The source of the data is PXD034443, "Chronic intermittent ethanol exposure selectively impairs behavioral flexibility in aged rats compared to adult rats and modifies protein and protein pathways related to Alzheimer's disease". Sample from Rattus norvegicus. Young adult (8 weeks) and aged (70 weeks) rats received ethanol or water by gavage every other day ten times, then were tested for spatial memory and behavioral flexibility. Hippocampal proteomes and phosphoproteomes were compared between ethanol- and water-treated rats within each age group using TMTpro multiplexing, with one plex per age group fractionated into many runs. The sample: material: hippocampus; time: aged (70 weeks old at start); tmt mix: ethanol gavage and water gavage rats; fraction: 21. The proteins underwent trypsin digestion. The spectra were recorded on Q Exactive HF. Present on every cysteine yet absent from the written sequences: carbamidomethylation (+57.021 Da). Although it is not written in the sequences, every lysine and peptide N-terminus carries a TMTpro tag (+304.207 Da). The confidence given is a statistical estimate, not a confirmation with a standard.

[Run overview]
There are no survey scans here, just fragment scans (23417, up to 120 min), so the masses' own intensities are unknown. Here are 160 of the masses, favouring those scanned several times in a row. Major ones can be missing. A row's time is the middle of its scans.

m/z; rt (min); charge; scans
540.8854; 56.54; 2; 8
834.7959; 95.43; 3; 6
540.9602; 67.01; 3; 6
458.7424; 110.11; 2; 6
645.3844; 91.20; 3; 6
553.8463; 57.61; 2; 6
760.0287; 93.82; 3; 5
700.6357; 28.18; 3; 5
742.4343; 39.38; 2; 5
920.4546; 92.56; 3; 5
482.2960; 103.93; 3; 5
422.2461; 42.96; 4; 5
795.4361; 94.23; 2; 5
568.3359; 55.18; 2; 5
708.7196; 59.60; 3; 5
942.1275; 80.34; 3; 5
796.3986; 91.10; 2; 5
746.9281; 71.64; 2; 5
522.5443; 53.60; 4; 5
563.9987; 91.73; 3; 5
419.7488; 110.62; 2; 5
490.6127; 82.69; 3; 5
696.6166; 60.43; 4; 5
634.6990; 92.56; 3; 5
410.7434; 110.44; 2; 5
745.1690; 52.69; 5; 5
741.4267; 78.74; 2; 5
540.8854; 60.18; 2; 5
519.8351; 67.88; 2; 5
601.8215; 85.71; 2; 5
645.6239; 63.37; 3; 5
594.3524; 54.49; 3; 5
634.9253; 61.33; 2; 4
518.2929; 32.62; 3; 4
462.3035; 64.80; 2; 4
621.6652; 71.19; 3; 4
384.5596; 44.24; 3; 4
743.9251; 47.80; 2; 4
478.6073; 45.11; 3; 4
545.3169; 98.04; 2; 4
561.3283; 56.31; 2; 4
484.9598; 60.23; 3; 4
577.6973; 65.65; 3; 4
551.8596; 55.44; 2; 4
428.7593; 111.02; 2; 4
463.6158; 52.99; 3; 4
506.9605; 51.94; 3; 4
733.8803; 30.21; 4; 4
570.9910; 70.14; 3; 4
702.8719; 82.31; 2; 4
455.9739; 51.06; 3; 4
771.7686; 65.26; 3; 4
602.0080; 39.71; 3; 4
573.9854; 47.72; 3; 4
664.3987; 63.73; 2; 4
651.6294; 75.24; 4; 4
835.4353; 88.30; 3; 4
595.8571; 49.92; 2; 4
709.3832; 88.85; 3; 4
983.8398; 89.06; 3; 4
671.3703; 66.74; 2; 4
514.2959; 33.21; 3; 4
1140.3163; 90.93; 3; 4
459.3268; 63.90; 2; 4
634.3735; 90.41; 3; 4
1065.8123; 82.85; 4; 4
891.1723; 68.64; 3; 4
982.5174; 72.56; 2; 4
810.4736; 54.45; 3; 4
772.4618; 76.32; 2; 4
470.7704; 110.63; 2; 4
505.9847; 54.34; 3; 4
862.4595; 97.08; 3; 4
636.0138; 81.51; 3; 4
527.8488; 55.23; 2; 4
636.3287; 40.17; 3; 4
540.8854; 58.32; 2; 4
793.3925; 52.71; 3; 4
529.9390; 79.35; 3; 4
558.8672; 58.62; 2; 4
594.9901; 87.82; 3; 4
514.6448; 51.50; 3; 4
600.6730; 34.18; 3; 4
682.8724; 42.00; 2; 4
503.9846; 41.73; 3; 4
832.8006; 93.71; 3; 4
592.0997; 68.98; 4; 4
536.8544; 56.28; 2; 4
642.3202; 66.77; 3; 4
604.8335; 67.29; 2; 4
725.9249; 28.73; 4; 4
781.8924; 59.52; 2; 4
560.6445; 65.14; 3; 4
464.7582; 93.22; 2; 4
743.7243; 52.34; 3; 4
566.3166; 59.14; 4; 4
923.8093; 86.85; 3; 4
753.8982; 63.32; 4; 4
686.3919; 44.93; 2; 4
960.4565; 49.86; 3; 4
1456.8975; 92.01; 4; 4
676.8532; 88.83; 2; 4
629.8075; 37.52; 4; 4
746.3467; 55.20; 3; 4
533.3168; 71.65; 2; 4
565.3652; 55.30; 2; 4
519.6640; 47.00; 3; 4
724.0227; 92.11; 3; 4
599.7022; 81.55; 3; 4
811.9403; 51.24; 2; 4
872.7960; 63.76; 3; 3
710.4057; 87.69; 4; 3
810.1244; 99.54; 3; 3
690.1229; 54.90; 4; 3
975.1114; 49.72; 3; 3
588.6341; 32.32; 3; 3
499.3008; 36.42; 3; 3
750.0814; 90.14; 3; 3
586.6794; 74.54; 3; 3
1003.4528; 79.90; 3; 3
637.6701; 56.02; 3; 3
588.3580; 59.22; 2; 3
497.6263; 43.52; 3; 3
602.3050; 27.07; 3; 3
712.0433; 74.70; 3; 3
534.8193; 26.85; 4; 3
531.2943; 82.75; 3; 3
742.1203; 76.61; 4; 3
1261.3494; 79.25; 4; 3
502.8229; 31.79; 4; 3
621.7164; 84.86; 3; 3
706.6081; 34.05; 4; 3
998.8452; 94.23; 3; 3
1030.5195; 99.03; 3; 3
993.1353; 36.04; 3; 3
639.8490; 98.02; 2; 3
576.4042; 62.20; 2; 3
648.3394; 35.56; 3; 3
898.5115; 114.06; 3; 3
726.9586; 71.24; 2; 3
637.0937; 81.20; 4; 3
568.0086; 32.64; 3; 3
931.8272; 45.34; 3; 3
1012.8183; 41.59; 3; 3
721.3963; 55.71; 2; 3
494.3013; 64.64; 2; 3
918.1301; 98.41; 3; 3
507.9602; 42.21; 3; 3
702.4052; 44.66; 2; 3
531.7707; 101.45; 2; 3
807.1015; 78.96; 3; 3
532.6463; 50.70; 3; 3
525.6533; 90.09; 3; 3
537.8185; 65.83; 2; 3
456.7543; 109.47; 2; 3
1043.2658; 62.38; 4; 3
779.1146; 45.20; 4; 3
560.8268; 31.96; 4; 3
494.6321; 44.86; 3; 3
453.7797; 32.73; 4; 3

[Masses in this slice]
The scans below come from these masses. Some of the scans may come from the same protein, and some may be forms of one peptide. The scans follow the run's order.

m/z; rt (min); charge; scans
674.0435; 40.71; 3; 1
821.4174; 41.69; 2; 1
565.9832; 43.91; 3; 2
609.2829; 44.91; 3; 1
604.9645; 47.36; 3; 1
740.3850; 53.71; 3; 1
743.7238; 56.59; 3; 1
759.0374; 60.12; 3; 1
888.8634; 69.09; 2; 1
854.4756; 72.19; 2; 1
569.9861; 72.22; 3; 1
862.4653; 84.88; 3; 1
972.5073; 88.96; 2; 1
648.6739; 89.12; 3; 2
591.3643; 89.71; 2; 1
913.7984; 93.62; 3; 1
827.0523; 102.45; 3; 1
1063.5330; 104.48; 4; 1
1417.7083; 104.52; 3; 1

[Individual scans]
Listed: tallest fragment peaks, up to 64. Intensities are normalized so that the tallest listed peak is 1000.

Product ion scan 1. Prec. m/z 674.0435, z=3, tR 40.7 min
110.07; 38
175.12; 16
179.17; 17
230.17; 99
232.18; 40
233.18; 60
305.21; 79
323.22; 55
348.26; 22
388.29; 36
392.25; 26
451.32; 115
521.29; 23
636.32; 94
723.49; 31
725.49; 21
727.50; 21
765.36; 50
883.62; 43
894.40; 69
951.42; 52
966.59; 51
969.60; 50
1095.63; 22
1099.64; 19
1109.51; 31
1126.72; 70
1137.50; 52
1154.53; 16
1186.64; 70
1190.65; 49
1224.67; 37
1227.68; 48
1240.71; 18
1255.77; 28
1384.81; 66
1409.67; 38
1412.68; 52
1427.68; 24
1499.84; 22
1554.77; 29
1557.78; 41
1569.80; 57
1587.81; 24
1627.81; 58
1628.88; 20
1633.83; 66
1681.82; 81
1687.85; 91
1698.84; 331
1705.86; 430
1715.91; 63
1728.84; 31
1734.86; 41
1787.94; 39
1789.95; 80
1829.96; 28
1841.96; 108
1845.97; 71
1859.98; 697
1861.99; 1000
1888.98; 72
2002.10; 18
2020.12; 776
Proposed sequence: SEDEEGWKK (fairly confident)
Assignments: 451.32 y_1 +K | 883.62 y_2 +K | 1126.72 y_4 +GW | 1255.77 y_5 +E | 1384.81 y_6 +E | 1499.84 y_7 +D | 1628.88 y_8 +E | 392.25 b_1 +S | 521.29 b_2 +E | 636.32 b_3 +D | 765.36 b_4 +E | 894.40 b_5 +E | 951.42 b_6 +G | 1137.50 b_7 +W | 1569.80 b_8 +K | 1109.51 a_7 | 2020.12 precursor | 305.21 intact tag

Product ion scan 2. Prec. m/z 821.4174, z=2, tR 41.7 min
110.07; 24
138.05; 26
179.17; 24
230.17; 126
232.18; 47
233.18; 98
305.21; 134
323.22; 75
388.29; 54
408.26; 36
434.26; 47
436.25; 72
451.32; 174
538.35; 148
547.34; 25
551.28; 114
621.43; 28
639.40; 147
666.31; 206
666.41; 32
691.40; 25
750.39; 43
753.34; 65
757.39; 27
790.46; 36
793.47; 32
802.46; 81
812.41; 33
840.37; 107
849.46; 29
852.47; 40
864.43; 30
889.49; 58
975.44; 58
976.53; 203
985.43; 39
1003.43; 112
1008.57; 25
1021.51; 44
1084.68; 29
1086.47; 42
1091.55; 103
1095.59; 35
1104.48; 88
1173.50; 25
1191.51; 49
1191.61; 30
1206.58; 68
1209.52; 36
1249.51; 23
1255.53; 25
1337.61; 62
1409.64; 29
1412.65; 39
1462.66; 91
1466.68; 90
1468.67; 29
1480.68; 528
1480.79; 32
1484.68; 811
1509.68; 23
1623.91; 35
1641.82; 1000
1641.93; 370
Proposed sequence: MDDSSYTSK (confident)
Assignments: 451.32 y_1 +K | 538.35 y_2 +S | 639.40 y_3 +T | 802.46 y_4 +Y | 889.49 y_5 +S | 976.53 y_6 +S | 1091.55 y_7 +D | 1206.58 y_8 +D | 436.25 b_1 +M | 551.28 b_2 +D | 666.31 b_3 +D | 753.34 b_4 +S | 840.37 b_5 +S | 1003.43 b_6 +Y | 1104.48 b_7 +T | 1191.51 b_8 +S | 985.43 b_6-H2O | 1086.47 b_7-H2O | 1173.50 b_8-H2O | 408.26 a_1 | 975.44 a_6 | 812.41 precursor-H2O++ | 1641.82 precursor | 305.21 intact tag

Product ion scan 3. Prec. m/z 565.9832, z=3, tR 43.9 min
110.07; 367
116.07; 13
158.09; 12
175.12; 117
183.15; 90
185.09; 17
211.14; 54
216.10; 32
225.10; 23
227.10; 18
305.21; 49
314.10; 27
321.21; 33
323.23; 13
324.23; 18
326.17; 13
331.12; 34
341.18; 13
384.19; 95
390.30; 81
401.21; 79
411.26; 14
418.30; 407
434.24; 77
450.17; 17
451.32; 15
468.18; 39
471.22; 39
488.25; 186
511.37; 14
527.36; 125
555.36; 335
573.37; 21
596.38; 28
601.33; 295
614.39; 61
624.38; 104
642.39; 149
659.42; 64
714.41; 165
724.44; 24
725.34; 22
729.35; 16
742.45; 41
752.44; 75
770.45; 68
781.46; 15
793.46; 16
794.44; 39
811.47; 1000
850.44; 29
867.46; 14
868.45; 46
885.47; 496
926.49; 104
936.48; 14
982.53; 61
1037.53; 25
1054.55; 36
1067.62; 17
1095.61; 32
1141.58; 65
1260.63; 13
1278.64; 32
Proposed sequence: LHSQDPLLSPER (confident)
Assignments: 175.12 y_1 +R | 401.21 y_3 +PE | 488.25 y_4 +S | 601.33 y_5 +L | 714.41 y_6 +L | 811.47 y_7 +P | 926.49 y_8 +D | 1054.55 y_9 +Q | 1141.58 y_10 +S | 1278.64 y_11 +H | 418.30 b_1 +L | 555.36 b_2 +H | 642.39 b_3 +S | 770.45 b_4 +Q | 885.47 b_5 +D | 982.53 b_6 +P | 1095.61 b_7 +L | 158.09 y_1-NH3 | 384.19 y_3-NH3 | 471.22 y_4-NH3 | 793.46 y_7-H2O | 794.44 y_7-NH3 | 1037.53 y_9-NH3 | 1260.63 y_11-H2O | 624.38 b_3-H2O | 752.44 b_4-H2O | 867.46 b_5-H2O | 868.45 b_5-NH3 | 434.24 b_5-H2O++ | 390.30 a_1 | 527.36 a_2 | 614.39 a_3 | 742.45 a_4 | 1067.62 a_7 | 183.15 int(PL-CO) | 185.09 int(SP) | 211.14 int(PL) | 216.10 int(SQ) | 225.10 int(HS) | 227.10 int(PE) | 324.23 int(PLL) | 326.17 int(DPL) | 331.12 int(SQD) | 411.26 int(PLLS) | 468.18 int(HSQD) | 110.07 imm H | 305.21 intact tag

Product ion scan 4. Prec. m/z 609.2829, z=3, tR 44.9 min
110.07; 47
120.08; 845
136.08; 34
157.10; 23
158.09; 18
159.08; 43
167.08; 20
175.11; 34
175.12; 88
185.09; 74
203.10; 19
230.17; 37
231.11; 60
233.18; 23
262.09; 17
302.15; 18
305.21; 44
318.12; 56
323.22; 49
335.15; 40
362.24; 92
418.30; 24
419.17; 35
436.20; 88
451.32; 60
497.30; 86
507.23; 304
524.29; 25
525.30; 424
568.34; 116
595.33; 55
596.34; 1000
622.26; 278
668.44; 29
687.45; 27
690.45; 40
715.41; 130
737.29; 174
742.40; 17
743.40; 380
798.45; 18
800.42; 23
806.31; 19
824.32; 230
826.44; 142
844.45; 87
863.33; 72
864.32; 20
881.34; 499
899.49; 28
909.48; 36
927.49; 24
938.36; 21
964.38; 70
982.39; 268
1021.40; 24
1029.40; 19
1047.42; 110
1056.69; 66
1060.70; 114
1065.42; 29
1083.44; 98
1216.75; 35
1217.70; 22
Proposed sequence: GYAFTTGSDDATCR (confident)
Assignments: 175.12 y_1 +R | 335.15 y_2 +C | 436.20 y_3 +T | 507.23 y_4 +A | 622.26 y_5 +D | 737.29 y_6 +D | 824.32 y_7 +S | 881.34 y_8 +G | 982.39 y_9 +T | 1083.44 y_10 +T | 362.24 b_1 +G | 525.30 b_2 +Y | 596.34 b_3 +A | 743.40 b_4 +F | 844.45 b_5 +T | 158.09 y_1-NH3 | 318.12 y_2-NH3 | 419.17 y_3-NH3 | 806.31 y_7-H2O | 863.33 y_8-H2O | 864.32 y_8-NH3 | 964.38 y_9-H2O | 1065.42 y_10-H2O | 826.44 b_5-H2O | 927.49 b_6-H2O | 497.30 a_2 | 568.34 a_3 | 715.41 a_4 | 159.08 int(TG) | 175.11 int(TT-CO) | 185.09 int(TT-H2O) | 203.10 int(TT) | 262.09 int(TC) | 120.08 imm F | 136.08 imm Y | 305.21 intact tag

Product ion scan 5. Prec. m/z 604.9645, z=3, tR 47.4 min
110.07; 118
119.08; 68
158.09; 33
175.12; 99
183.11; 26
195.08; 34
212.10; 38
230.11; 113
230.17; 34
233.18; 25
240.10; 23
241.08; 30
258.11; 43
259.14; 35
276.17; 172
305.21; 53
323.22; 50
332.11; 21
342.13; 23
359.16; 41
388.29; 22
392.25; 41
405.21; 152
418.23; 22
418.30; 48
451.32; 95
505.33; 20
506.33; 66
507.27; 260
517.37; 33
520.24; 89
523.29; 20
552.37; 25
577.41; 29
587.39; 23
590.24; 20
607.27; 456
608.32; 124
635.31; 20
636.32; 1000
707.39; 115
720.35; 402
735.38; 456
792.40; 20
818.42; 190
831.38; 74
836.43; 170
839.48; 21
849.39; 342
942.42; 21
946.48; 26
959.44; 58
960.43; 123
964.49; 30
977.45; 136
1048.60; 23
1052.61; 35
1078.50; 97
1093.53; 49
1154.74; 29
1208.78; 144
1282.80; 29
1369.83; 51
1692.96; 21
Proposed sequence: SDEVTQEISDETR (confident)
Assignments: 175.12 y_1 +R | 276.17 y_2 +T | 405.21 y_3 +E | 520.24 y_4 +D | 607.27 y_5 +S | 720.35 y_6 +I | 849.39 y_7 +E | 977.45 y_8 +Q | 1078.50 y_9 +T | 392.25 b_1 +S | 507.27 b_2 +D | 636.32 b_3 +E | 735.38 b_4 +V | 836.43 b_5 +T | 964.49 b_6 +Q | 1093.53 b_7 +E | 158.09 y_1-NH3 | 259.14 y_2-NH3 | 590.24 y_5-NH3 | 831.38 y_7-H2O | 959.44 y_8-H2O | 960.43 y_8-NH3 | 818.42 b_5-H2O | 946.48 b_6-H2O | 608.32 a_3 | 707.39 a_4 | 212.10 int(TQ-H2O) | 230.11 int(TQ) | 240.10 int(QE-H2O) | 258.11 int(QE) | 332.11 int(SDE) | 359.16 int(TQE) | 305.21 intact tag

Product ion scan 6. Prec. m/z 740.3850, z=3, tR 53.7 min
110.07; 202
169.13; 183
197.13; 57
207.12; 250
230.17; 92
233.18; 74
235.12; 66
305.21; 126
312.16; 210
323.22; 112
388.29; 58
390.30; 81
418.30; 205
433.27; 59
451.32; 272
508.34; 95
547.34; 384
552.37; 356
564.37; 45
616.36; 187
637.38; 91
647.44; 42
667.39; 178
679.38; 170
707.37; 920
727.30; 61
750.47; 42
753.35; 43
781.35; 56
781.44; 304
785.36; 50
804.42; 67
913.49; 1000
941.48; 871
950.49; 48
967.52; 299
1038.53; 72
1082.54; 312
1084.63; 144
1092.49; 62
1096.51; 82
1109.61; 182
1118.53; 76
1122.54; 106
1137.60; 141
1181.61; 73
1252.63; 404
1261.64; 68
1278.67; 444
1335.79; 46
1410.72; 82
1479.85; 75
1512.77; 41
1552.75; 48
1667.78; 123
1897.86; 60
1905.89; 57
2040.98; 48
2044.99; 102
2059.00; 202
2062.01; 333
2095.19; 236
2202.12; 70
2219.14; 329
Proposed sequence: IECPHPVDWNDTK (confident)
Assignments: 451.32 y_1 +K | 552.37 y_2 +T | 667.39 y_3 +D | 781.44 y_4 +N | 967.52 y_5 +W | 1082.54 y_6 +D | 1181.61 y_7 +V | 1278.67 y_8 +P | 1512.77 y_10 +PH | 418.30 b_1 +I | 547.34 b_2 +E | 707.37 b_3 +C | 804.42 b_4 +P | 941.48 b_5 +H | 1038.53 b_6 +P | 1137.60 b_7 +V | 1252.63 b_8 +D | 1552.75 b_10 +WN | 1667.78 b_11 +D | 950.49 y_5-NH3 | 1261.64 y_8-NH3 | 390.30 a_1 | 679.38 a_3 | 913.49 a_5 | 1109.61 a_7 | 2219.14 precursor | 169.13 int(PV-CO) | 197.13 int(PV) | 207.12 int(PH-CO) | 235.12 int(PH) | 312.16 int(PVD) | 727.30 int(PVDWND) | 110.07 imm H | 305.21 intact tag

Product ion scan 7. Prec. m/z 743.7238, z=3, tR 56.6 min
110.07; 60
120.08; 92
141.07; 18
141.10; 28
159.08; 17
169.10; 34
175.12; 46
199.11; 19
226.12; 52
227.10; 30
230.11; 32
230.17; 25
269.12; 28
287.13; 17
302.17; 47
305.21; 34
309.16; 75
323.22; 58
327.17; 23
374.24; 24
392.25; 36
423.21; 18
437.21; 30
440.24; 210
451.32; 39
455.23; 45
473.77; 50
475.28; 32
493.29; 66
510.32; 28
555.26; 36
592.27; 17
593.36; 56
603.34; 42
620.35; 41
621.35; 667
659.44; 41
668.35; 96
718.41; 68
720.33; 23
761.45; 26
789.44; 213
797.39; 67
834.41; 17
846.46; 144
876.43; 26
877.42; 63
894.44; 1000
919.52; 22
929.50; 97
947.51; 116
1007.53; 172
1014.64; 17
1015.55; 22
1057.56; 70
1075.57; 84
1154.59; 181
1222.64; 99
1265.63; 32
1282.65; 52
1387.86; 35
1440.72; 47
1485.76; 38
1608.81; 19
Proposed sequence: STQPAGTQFLPELDHQR (confident)
Assignments: 175.12 y_1 +R | 440.24 y_3 +HQ | 555.26 y_4 +D | 668.35 y_5 +L | 797.39 y_6 +E | 894.44 y_7 +P | 1007.53 y_8 +L | 1154.59 y_9 +F | 1282.65 y_10 +Q | 1440.72 y_12 +GT | 1608.81 y_14 +PA | 392.25 b_1 +S | 493.29 b_2 +T | 621.35 b_3 +Q | 718.41 b_4 +P | 789.44 b_5 +A | 846.46 b_6 +G | 947.51 b_7 +T | 1075.57 b_8 +Q | 1222.64 b_9 +F | 423.21 y_3-NH3 | 876.43 y_7-H2O | 877.42 y_7-NH3 | 1265.63 y_10-NH3 | 475.28 b_2-H2O | 603.34 b_3-H2O | 929.50 b_7-H2O | 1057.56 b_8-H2O | 593.36 a_3 | 761.45 a_5 | 919.52 a_7 | 141.07 int(GT-H2O) | 141.10 int(PA-CO) | 159.08 int(GT) | 169.10 int(PA) | 199.11 int(PE-CO) | 226.12 int(QP) | 227.10 int(PE) | 230.11 int(TQ) | 269.12 int(GTQ-H2O) | 287.13 int(GTQ) | 309.16 int(TQP-H2O) | 327.17 int(TQP) | 455.23 int(PAGTQ) | 592.27 int(PELDH) | 720.33 int(PELDHQ) | 110.07 imm H | 120.08 imm F | 305.21 intact tag

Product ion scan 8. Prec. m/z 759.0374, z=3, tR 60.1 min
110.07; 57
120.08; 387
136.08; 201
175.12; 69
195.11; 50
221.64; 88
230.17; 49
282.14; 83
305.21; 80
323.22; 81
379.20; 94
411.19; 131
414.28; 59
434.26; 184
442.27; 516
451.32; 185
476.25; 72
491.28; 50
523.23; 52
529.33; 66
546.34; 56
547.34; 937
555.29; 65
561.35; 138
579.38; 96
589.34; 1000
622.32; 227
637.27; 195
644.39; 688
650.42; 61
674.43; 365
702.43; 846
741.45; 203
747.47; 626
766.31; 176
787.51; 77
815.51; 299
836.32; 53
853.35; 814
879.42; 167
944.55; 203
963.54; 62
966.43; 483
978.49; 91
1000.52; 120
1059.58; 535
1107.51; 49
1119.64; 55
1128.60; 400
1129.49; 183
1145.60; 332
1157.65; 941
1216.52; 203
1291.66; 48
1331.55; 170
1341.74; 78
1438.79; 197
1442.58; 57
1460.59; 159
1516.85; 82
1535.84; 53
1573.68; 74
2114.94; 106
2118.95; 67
Proposed sequence: HFIIEDSYLSENTCSR (confident)
Assignments: 175.12 y_1 +R | 523.23 y_4 +TCS | 637.27 y_5 +N | 766.31 y_6 +E | 853.35 y_7 +S | 966.43 y_8 +L | 1129.49 y_9 +Y | 1216.52 y_10 +S | 1331.55 y_11 +D | 1460.59 y_12 +E | 1573.68 y_13 +I | 442.27 b_1 +H | 221.64 b_1++ | 589.34 b_2 +F | 702.43 b_3 +I | 815.51 b_4 +I | 944.55 b_5 +E | 1059.58 b_6 +D | 836.32 y_7-NH3 | 1442.58 y_12-H2O | 1128.60 b_7-H2O | 1291.66 b_8-H2O | 414.28 a_1 | 561.35 a_2 | 674.43 a_3 | 787.51 a_4 | 110.07 imm H | 120.08 imm F | 136.08 imm Y | 305.21 intact tag

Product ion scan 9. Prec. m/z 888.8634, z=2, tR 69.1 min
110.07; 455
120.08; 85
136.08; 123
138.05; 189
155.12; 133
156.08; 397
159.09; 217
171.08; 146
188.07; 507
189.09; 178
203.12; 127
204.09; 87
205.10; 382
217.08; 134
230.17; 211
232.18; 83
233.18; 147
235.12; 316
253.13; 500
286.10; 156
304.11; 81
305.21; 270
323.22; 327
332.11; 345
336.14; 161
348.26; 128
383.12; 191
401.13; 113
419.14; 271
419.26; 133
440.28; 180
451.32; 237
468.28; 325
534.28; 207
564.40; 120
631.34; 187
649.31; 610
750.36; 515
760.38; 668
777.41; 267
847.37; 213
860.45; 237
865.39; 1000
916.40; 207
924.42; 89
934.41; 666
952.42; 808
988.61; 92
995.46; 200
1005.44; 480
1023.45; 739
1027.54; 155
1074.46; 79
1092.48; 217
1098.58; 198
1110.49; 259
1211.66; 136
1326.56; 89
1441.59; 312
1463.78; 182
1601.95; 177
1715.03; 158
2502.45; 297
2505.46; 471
Proposed sequence: NDDTDSASTDDMW (confident)
Assignments: 205.10 y_1 +W | 336.14 y_2 +M | 419.26 b_1 +N | 534.28 b_2 +D | 649.31 b_3 +D | 750.36 b_4 +T | 865.39 b_5 +D | 952.42 b_6 +S | 1023.45 b_7 +A | 1110.49 b_8 +S | 1326.56 b_10 +TD | 1441.59 b_11 +D | 847.37 b_5-H2O | 934.41 b_6-H2O | 1005.44 b_7-H2O | 1092.48 b_8-H2O | 924.42 a_6 | 995.46 a_7 | 171.08 int(ST-H2O) | 189.09 int(ST) | 217.08 int(DT) | 286.10 int(TDS-H2O) | 304.11 int(TDS) | 332.11 int(DDT) | 419.14 int(DTDS) | 159.09 imm W | 305.21 intact tag

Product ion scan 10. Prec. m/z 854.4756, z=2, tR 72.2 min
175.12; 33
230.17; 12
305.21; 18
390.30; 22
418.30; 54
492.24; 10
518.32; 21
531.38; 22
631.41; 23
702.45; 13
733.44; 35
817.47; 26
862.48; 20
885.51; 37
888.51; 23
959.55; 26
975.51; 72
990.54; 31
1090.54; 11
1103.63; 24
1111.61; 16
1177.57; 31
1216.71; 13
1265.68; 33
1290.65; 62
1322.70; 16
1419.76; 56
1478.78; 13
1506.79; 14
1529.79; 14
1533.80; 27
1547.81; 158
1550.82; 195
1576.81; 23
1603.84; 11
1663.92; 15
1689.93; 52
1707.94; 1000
Proposed sequence: ILSDEQLLSTER (confident)
Assignments: 175.12 y_1 +R | 492.24 y_4 +STE | 975.51 y_8 | 1090.54 y_9 +D | 1177.57 y_10 +S | 1290.65 y_11 +L | 418.30 b_1 +I | 531.38 b_2 +L | 733.44 b_4 +SD | 862.48 b_5 +E | 990.54 b_6 +Q | 1103.63 b_7 +L | 1216.71 b_8 +L | 390.30 a_1 | 1707.94 precursor | 305.21 intact tag

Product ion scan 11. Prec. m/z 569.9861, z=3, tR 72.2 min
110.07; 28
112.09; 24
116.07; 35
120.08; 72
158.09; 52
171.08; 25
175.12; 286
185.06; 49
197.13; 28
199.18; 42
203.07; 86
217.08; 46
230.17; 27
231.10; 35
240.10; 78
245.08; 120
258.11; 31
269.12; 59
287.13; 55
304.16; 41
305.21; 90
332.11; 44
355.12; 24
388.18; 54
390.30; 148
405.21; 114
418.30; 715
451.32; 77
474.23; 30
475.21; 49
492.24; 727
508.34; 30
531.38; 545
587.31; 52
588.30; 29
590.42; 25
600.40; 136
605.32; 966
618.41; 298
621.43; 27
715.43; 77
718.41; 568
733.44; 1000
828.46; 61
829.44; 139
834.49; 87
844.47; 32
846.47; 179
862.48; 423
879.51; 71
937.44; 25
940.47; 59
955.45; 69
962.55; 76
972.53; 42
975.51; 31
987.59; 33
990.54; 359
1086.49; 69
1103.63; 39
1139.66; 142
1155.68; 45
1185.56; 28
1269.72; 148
The same neutral mass as scan 10, at another charge and at about the same time. Recurring here: that scan's b_2, b_4, b_5, b_6, b_7, y_1, y_4 and y_8.
Proposed sequence: ILSDEQLLSTER (confident)
Assignments: 175.12 y_1 +R | 304.16 y_2 +E | 405.21 y_3 +T | 492.24 y_4 +S | 605.32 y_5 +L | 718.41 y_6 +L | 846.47 y_7 +Q | 975.51 y_8 +E | 418.30 b_1 +I | 531.38 b_2 +L | 618.41 b_3 +S | 733.44 b_4 +D | 862.48 b_5 +E | 990.54 b_6 +Q | 1103.63 b_7 +L | 158.09 y_1-NH3 | 287.13 y_2-NH3 | 388.18 y_3-NH3 | 474.23 y_4-H2O | 475.21 y_4-NH3 | 587.31 y_5-H2O | 588.30 y_5-NH3 | 828.46 y_7-H2O | 829.44 y_7-NH3 | 600.40 b_3-H2O | 715.43 b_4-H2O | 844.47 b_5-H2O | 972.53 b_6-H2O | 390.30 a_1 | 590.42 a_3 | 834.49 a_5 | 962.55 a_6 | 185.06 int(SD-H2O) | 203.07 int(SD) | 217.08 int(DE-CO) | 231.10 int(TE) | 240.10 int(EQ-H2O) | 245.08 int(DE) | 258.11 int(EQ) | 332.11 int(SDE) | 112.09 imm R-NH3 | 305.21 intact tag

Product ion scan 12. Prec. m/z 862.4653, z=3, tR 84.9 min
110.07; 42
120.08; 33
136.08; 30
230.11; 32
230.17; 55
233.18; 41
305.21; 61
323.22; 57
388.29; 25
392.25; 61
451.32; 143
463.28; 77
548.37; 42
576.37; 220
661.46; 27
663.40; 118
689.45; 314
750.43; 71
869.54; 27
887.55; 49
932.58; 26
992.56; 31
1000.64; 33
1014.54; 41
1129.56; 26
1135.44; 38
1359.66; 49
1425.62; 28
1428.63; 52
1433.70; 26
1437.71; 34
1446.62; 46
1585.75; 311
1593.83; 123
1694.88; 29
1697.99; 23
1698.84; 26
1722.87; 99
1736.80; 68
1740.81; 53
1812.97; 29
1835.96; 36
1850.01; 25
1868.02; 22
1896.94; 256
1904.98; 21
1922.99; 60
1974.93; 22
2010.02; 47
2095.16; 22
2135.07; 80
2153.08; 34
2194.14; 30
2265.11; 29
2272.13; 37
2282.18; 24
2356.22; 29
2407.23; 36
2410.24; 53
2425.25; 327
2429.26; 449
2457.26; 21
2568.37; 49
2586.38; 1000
Proposed sequence: SALLPTIPETEDEISPDK with a sodium ion in place of a proton (+21.982 Da) (unlocalised) (fairly confident)
Assignments: 451.32 y_1 +K | 663.40 y_3 +PD | 750.43 y_4 +S | 992.56 y_6 +EI | 1359.66 y_9 +TE[Cation:Na]D | 1585.75 y_11 +PE | 1698.84 y_12 +I | 1896.94 y_14 +PT | 2010.02 y_15 +L | 2194.14 y_17 +AL | 392.25 b_1 +S | 463.28 b_2 +A | 576.37 b_3 +L | 689.45 b_4 +L | 887.55 b_6 +PT | 1000.64 b_7 +I | 1593.83 b_12 | 1722.87 b_13 +E | 1835.96 b_14 +I | 1922.99 b_15 +S | 2135.07 b_17 +PD | 869.54 b_6-H2O | 1904.98 b_15-H2O | 548.37 a_3 | 661.46 a_4 | 1694.88 a_13 | 305.21 intact tag

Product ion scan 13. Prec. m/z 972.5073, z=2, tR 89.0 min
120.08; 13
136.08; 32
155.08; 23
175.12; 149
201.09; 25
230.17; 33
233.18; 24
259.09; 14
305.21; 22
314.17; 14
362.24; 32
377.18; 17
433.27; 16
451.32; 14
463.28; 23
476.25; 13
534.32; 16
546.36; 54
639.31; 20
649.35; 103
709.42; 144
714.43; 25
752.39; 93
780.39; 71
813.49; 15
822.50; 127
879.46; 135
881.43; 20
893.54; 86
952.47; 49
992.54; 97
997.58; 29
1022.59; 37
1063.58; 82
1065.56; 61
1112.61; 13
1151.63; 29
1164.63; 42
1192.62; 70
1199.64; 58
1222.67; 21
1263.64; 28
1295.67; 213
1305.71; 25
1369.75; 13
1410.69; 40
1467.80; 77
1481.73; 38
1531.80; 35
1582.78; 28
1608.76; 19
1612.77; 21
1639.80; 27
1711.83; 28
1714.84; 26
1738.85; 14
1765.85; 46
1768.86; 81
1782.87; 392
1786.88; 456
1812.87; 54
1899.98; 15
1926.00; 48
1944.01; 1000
Proposed sequence: GTADMVLAELYVSDR (confident)
Assignments: 175.12 y_1 +R | 377.18 y_3 +SD | 476.25 y_4 +V | 639.31 y_5 +Y | 752.39 y_6 +L | 881.43 y_7 +E | 952.47 y_8 +A | 1065.56 y_9 +L | 1164.63 y_10 +V | 1295.67 y_11 +M | 1410.69 y_12 +D | 1481.73 y_13 +A | 1582.78 y_14 +T | 362.24 b_1 +G | 463.28 b_2 +T | 534.32 b_3 +A | 649.35 b_4 +D | 780.39 b_5 +M | 879.46 b_6 +V | 992.54 b_7 +L | 1063.58 b_8 +A | 1192.62 b_9 +E | 1305.71 b_10 +L | 1944.01 precursor | 314.17 int(LAE) | 136.08 imm Y | 305.21 intact tag

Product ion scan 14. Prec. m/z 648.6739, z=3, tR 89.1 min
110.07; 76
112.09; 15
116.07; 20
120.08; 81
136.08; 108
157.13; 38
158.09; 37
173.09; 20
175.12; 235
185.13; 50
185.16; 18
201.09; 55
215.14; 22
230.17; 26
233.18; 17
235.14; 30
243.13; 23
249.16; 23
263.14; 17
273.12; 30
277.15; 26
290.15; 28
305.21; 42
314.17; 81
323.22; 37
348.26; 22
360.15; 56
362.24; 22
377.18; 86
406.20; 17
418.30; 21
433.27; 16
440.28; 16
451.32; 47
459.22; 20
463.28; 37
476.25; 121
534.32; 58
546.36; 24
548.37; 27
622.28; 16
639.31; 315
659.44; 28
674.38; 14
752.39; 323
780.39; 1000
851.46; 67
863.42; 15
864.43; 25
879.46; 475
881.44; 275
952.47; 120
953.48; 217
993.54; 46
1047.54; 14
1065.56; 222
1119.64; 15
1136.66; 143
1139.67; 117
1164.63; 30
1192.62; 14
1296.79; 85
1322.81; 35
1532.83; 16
Same neutral mass as scan 13, in a different charge state and at about the same time. The peaks in common include scan 13's y_3, y_4, y_5, y_6, y_7, y_8, y_9 and y_10.
Proposed sequence: GTADMVLAELYVSDR (confident)
Assignments: 175.12 y_1 +R | 290.15 y_2 +D | 377.18 y_3 +S | 476.25 y_4 +V | 639.31 y_5 +Y | 752.39 y_6 +L | 881.44 y_7 +E | 952.47 y_8 +A | 1065.56 y_9 +L | 1164.63 y_10 +V | 362.24 b_1 +G | 463.28 b_2 +T | 534.32 b_3 +A | 780.39 b_5 +DM | 879.46 b_6 +V | 1192.62 b_9 +LAE | 158.09 y_1-NH3 | 273.12 y_2-NH3 | 360.15 y_3-NH3 | 459.22 y_4-NH3 | 622.28 y_5-NH3 | 863.42 y_7-H2O | 1047.54 y_9-H2O | 851.46 a_6 | 157.13 int(LA-CO) | 173.09 int(TA) | 185.13 int(LA) | 201.09 int(AE) | 215.14 int(EL-CO) | 235.14 int(YV-CO) | 243.13 int(EL) | 249.16 int(LY-CO) | 263.14 int(YV) | 277.15 int(LY) | 314.17 int(LAE) | 406.20 int(ELY) | 112.09 imm R-NH3 | 136.08 imm Y | 305.21 intact tag

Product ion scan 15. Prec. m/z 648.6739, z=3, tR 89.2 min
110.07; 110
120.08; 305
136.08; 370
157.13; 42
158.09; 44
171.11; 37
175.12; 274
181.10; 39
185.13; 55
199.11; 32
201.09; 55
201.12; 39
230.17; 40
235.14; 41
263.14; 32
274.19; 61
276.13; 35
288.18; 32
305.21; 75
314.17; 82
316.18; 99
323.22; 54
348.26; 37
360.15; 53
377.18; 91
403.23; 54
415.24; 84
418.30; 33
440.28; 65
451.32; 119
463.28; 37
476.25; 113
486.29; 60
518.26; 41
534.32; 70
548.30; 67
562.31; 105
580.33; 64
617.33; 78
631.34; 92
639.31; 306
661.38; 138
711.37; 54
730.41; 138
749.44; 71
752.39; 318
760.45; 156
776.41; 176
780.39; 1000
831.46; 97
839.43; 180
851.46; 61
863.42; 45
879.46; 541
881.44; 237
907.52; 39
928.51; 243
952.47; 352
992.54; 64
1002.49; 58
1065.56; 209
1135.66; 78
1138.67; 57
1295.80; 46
Same precursor as scan 14 and at about the same time. The peaks in common include scan 14's y_1, y_3, y_4, y_5, y_6, y_7, y_8 and y_9.
Proposed sequence: GTADMVLAELYVSDR (confident)
Assignments: 175.12 y_1 +R | 377.18 y_3 +SD | 476.25 y_4 +V | 639.31 y_5 +Y | 752.39 y_6 +L | 881.44 y_7 +E | 952.47 y_8 +A | 1065.56 y_9 +L | 463.28 b_2 +GT | 534.32 b_3 +A | 780.39 b_5 +DM | 879.46 b_6 +V | 992.54 b_7 +L | 158.09 y_1-NH3 | 360.15 y_3-NH3 | 863.42 y_7-H2O | 631.34 b_4-H2O | 851.46 a_6 | 157.13 int(LA-CO) | 185.13 int(LA) | 201.09 int(AE) | 235.14 int(YV-CO) | 263.14 int(YV) | 314.17 int(LAE) | 136.08 imm Y | 305.21 intact tag

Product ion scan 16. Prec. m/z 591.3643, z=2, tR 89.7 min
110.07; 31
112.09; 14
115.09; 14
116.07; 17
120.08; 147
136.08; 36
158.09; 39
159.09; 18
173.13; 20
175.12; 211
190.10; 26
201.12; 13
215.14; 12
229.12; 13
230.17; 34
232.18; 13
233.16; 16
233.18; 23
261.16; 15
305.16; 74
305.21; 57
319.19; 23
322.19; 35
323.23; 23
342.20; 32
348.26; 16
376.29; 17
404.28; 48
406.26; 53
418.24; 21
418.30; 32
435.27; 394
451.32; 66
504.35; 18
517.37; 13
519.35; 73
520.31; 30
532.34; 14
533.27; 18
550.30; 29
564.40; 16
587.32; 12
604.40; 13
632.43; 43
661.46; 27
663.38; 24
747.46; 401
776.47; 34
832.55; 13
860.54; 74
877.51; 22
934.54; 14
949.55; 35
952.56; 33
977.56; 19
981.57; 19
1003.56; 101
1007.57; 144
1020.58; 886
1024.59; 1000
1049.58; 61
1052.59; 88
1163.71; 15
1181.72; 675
Proposed sequence: TILDIFR (confident)
Assignments: 175.12 y_1 +R | 322.19 y_2 +F | 435.27 y_3 +I | 550.30 y_4 +D | 663.38 y_5 +L | 776.47 y_6 +I | 406.26 b_1 +T | 519.35 b_2 +I | 632.43 b_3 +L | 747.46 b_4 +D | 860.54 b_5 +I | 158.09 y_1-NH3 | 305.16 y_2-NH3 | 418.24 y_3-NH3 | 533.27 y_4-NH3 | 832.55 a_5 | 1181.72 precursor | 342.20 int(ILD) | 112.09 imm R-NH3 | 120.08 imm F | 305.21 intact tag

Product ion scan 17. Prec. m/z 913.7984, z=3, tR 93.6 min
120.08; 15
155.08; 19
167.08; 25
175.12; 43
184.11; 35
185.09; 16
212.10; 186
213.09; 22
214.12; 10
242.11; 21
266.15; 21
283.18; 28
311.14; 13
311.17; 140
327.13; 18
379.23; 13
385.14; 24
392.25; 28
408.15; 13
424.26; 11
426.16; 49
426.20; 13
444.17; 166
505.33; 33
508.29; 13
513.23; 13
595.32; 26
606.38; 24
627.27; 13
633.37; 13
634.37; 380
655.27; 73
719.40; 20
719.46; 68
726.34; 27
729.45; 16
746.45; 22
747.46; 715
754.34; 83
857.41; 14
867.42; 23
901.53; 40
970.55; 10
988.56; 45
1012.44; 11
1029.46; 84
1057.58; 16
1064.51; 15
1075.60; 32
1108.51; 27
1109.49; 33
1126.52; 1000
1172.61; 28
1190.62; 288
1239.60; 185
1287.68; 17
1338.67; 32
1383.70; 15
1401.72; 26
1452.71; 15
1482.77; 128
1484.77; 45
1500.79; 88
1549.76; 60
Proposed sequence: SLEIPGSSDPNVIPDGDFSSFVR (confident)
Assignments: 175.12 y_1 +R | 508.29 y_4 +SFV | 595.32 y_5 +S | 857.41 y_7 +DF | 1029.46 y_9 +DG | 1126.52 y_10 +P | 1239.60 y_11 +I | 1338.67 y_12 +V | 1452.71 y_13 +N | 1549.76 y_14 +P | 392.25 b_1 +S | 505.33 b_2 +L | 634.37 b_3 +E | 747.46 b_4 +I | 901.53 b_6 +PG | 988.56 b_7 +S | 1075.60 b_8 +S | 1190.62 b_9 +D | 1287.68 b_10 +P | 1401.72 b_11 +N | 1500.79 b_12 +V | 1012.44 y_9-NH3 | 1108.51 y_10-H2O | 1109.49 y_10-NH3 | 729.45 b_4-H2O | 970.55 b_7-H2O | 1057.58 b_8-H2O | 1172.61 b_9-H2O | 1383.70 b_11-H2O | 1482.77 b_12-H2O | 606.38 a_3 | 719.46 a_4 | 155.08 int(PG) | 184.11 int(PN-CO) | 185.09 int(DP-CO) | 212.10 int(PN) | 213.09 int(DP) | 214.12 int(NV) | 242.11 int(PGS) | 311.17 int(PNV) | 327.13 int(DPN) | 385.14 int(PDGD) | 424.26 int(PNVI) | 426.20 int(DPNV) | 444.17 int(PGSSD) | 120.08 imm F

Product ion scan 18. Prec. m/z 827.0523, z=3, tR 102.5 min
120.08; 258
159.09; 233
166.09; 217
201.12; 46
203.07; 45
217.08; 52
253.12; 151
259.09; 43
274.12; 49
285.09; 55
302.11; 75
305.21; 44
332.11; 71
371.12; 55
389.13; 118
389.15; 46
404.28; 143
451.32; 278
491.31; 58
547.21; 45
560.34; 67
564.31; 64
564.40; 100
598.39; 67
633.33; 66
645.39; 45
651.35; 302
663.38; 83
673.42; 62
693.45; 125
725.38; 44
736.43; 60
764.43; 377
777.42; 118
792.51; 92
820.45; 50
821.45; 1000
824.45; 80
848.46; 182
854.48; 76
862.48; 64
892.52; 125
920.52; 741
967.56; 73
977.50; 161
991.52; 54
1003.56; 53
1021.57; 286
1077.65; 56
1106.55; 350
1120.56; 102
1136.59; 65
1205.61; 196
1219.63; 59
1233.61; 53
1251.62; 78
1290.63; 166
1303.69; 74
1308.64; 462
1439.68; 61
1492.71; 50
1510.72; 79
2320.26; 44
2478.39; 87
Proposed sequence: VSCLGVTDDGMAVATGSWDSF (confident)
Assignments: 166.09 y_1 +F | 253.12 y_2 +S | 404.28 b_1 +V | 491.31 b_2 +S | 651.35 b_3 +C | 764.43 b_4 +L | 821.45 b_5 +G | 920.52 b_6 +V | 1021.57 b_7 +T | 1136.59 b_8 +D | 1251.62 b_9 +D | 1308.64 b_10 +G | 1439.68 b_11 +M | 1510.72 b_12 +A | 633.33 b_3-H2O | 1003.56 b_7-H2O | 1233.61 b_9-H2O | 1290.63 b_10-H2O | 1492.71 b_12-H2O | 736.43 a_4 | 892.52 a_6 | 201.12 int(VT) | 203.07 int(DS) | 217.08 int(TD) | 274.12 int(SW) | 302.11 int(WD) | 332.11 int(TDD) | 389.13 int(TDDG) | 389.15 int(SWD) | 120.08 imm F | 159.09 imm W | 305.21 intact tag

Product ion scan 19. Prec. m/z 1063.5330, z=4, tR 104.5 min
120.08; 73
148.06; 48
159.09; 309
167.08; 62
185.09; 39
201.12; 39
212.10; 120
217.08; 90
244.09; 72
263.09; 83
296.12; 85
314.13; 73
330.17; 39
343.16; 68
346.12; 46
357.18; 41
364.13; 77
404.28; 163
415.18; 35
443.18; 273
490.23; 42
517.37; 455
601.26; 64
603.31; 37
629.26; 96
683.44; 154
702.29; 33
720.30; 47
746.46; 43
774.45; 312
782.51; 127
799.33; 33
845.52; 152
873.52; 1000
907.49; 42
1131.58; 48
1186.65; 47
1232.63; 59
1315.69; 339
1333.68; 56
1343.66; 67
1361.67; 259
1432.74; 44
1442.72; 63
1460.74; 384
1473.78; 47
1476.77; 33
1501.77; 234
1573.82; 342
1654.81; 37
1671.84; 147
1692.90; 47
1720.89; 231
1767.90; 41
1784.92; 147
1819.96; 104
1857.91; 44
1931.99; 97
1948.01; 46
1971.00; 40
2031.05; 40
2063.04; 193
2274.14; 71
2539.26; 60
Proposed sequence: VLPCVPSEEWPNPPTLQEAGLSHTEVLFVQDLTDE (fairly confident)
Assignments: 148.06 y_1 +E | 263.09 y_2 +D | 364.13 y_3 +T | 720.30 y_6 +QDL | 2539.26 y_23 | 404.28 b_1 +V | 517.37 b_2 +L | 774.45 b_4 +PC | 873.52 b_5 +V | 1186.65 b_8 +PSE | 1315.69 b_9 +E | 1501.77 b_10 +W | 346.12 y_3-H2O | 702.29 y_6-H2O | 746.46 a_4 | 845.52 a_5 | 1473.78 a_10 | 167.08 int(PS-H2O) | 185.09 int(PS) | 201.12 int(LS) | 212.10 int(PN) | 217.08 int(SE) | 244.09 int(QD) | 296.12 int(PSE-H2O) | 314.13 int(PSE) | 330.17 int(TEV) | 343.16 int(VQD) | 357.18 int(QDL) | 443.18 int(PSEE) | 490.23 int(FVQD) | 629.26 int(PSEEW) | 120.08 imm F | 159.09 imm W

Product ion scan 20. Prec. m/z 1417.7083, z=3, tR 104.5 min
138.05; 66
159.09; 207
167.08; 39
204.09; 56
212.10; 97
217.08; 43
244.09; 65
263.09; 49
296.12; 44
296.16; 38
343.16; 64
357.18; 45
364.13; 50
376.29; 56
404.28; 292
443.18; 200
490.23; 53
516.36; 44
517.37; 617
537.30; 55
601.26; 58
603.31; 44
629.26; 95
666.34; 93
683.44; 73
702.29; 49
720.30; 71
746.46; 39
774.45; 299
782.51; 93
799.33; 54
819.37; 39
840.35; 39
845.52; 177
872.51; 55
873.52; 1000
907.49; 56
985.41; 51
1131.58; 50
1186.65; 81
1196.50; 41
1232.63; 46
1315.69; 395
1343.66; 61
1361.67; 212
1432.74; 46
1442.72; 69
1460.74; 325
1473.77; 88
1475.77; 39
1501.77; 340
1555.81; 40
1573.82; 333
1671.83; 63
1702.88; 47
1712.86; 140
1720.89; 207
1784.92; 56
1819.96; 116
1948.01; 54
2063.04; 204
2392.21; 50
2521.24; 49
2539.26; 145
Same neutral mass as scan 19, at another charge and at about the same time. Shared peaks include that scan's b_5, b_8, b_9, b_10, y_2, y_3, y_6 and y_23.
Proposed sequence: VLPCVPSEEWPNPPTLQEAGLSHTEVLFVQDLTDE (fairly confident)
Assignments: 263.09 y_2 +DE | 364.13 y_3 +T | 720.30 y_6 +QDL | 819.37 y_7 +V | 2539.26 y_23 | 404.28 b_1 +V | 517.37 b_2 +L | 774.45 b_4 +PC | 873.52 b_5 +V | 1186.65 b_8 +PSE | 1315.69 b_9 +E | 1501.77 b_10 +W | 1712.86 b_12 +PN | 702.29 y_6-H2O | 2521.24 y_23-H2O | 376.29 a_1 | 746.46 a_4 | 845.52 a_5 | 1473.77 a_10 | 212.10 int(PN) | 217.08 int(SE) | 244.09 int(QD) | 296.16 int(PPT) | 343.16 int(VQD) | 357.18 int(QDL) | 443.18 int(PSEE) | 490.23 int(FVQD) | 537.30 int(PPTLQ) | 629.26 int(PSEEW) | 666.34 int(PPTLQE) | 159.09 imm W

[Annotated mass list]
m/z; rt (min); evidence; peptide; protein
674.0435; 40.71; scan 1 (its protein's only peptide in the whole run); SEDEEGWKK; Gemin2 (rests on one peptide)
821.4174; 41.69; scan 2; MDDSSYTSK; Pakap
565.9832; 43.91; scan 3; LHSQDPLLSPER; Shisa6
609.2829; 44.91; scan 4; GYAFTTGSDDATCR; Gnb2
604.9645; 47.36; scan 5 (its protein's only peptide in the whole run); SDEVTQEISDETR; Map4k5 (rests on one peptide)
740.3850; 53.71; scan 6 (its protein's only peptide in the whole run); IECPHPVDWNDTK; Dhx36 (rests on one peptide)
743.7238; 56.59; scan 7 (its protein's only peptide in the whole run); STQPAGTQFLPELDHQR; Paxx (rests on one peptide)
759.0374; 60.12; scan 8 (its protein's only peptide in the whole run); HFIIEDSYLSENTCSR; Chm (rests on one peptide)
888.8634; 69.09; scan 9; NDDTDSASTDDMW; Ppm1a
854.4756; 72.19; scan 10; ILSDEQLLSTER; Shisa6
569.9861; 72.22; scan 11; ILSDEQLLSTER; Shisa6
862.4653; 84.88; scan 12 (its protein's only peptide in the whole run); SALLPTIPETEDEISPDK, carrying a sodium ion in place of a proton (+21.982 Da) at an undetermined site; Crbn (rests on one peptide)
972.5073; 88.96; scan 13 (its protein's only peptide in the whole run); GTADMVLAELYVSDR; Nars1 (rests on one peptide)
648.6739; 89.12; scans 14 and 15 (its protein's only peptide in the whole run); GTADMVLAELYVSDR; Nars1 (rests on one peptide)
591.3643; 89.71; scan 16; TILDIFR; Faf2
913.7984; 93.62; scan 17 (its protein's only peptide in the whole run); SLEIPGSSDPNVIPDGDFSSFVR; C4 (rests on one peptide)
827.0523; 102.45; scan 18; VSCLGVTDDGMAVATGSWDSF; Gnb2 (or a close relative)
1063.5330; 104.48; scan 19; VLPCVPSEEWPNPPTLQEAGLSHTEVLFVQDLTDE; Faf2
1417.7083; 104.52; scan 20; VLPCVPSEEWPNPPTLQEAGLSHTEVLFVQDLTDE; Faf2

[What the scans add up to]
- Scans 3, 10 and 11: 2 peptides of Shisa family member 6 (Shisa6, A0A8I6AEE6). These scans cover residues 442-465 of its 553 residues.
- Scans 4 and 18: 2 peptides of Guanine nucleotide-binding protein G(I)/G(S)/G(T) subunit beta-2 (Gnb2, P54313). These scans cover residues 238-251 and 315-335 of its 340 residues. 1 of the peptides could also come from a close relative.
- Scans 16, 19 and 20: 2 peptides of FAS-associated factor 2 (Faf2, Q5BK32). These scans cover residues 10-16 and 312-346 of its 346 residues.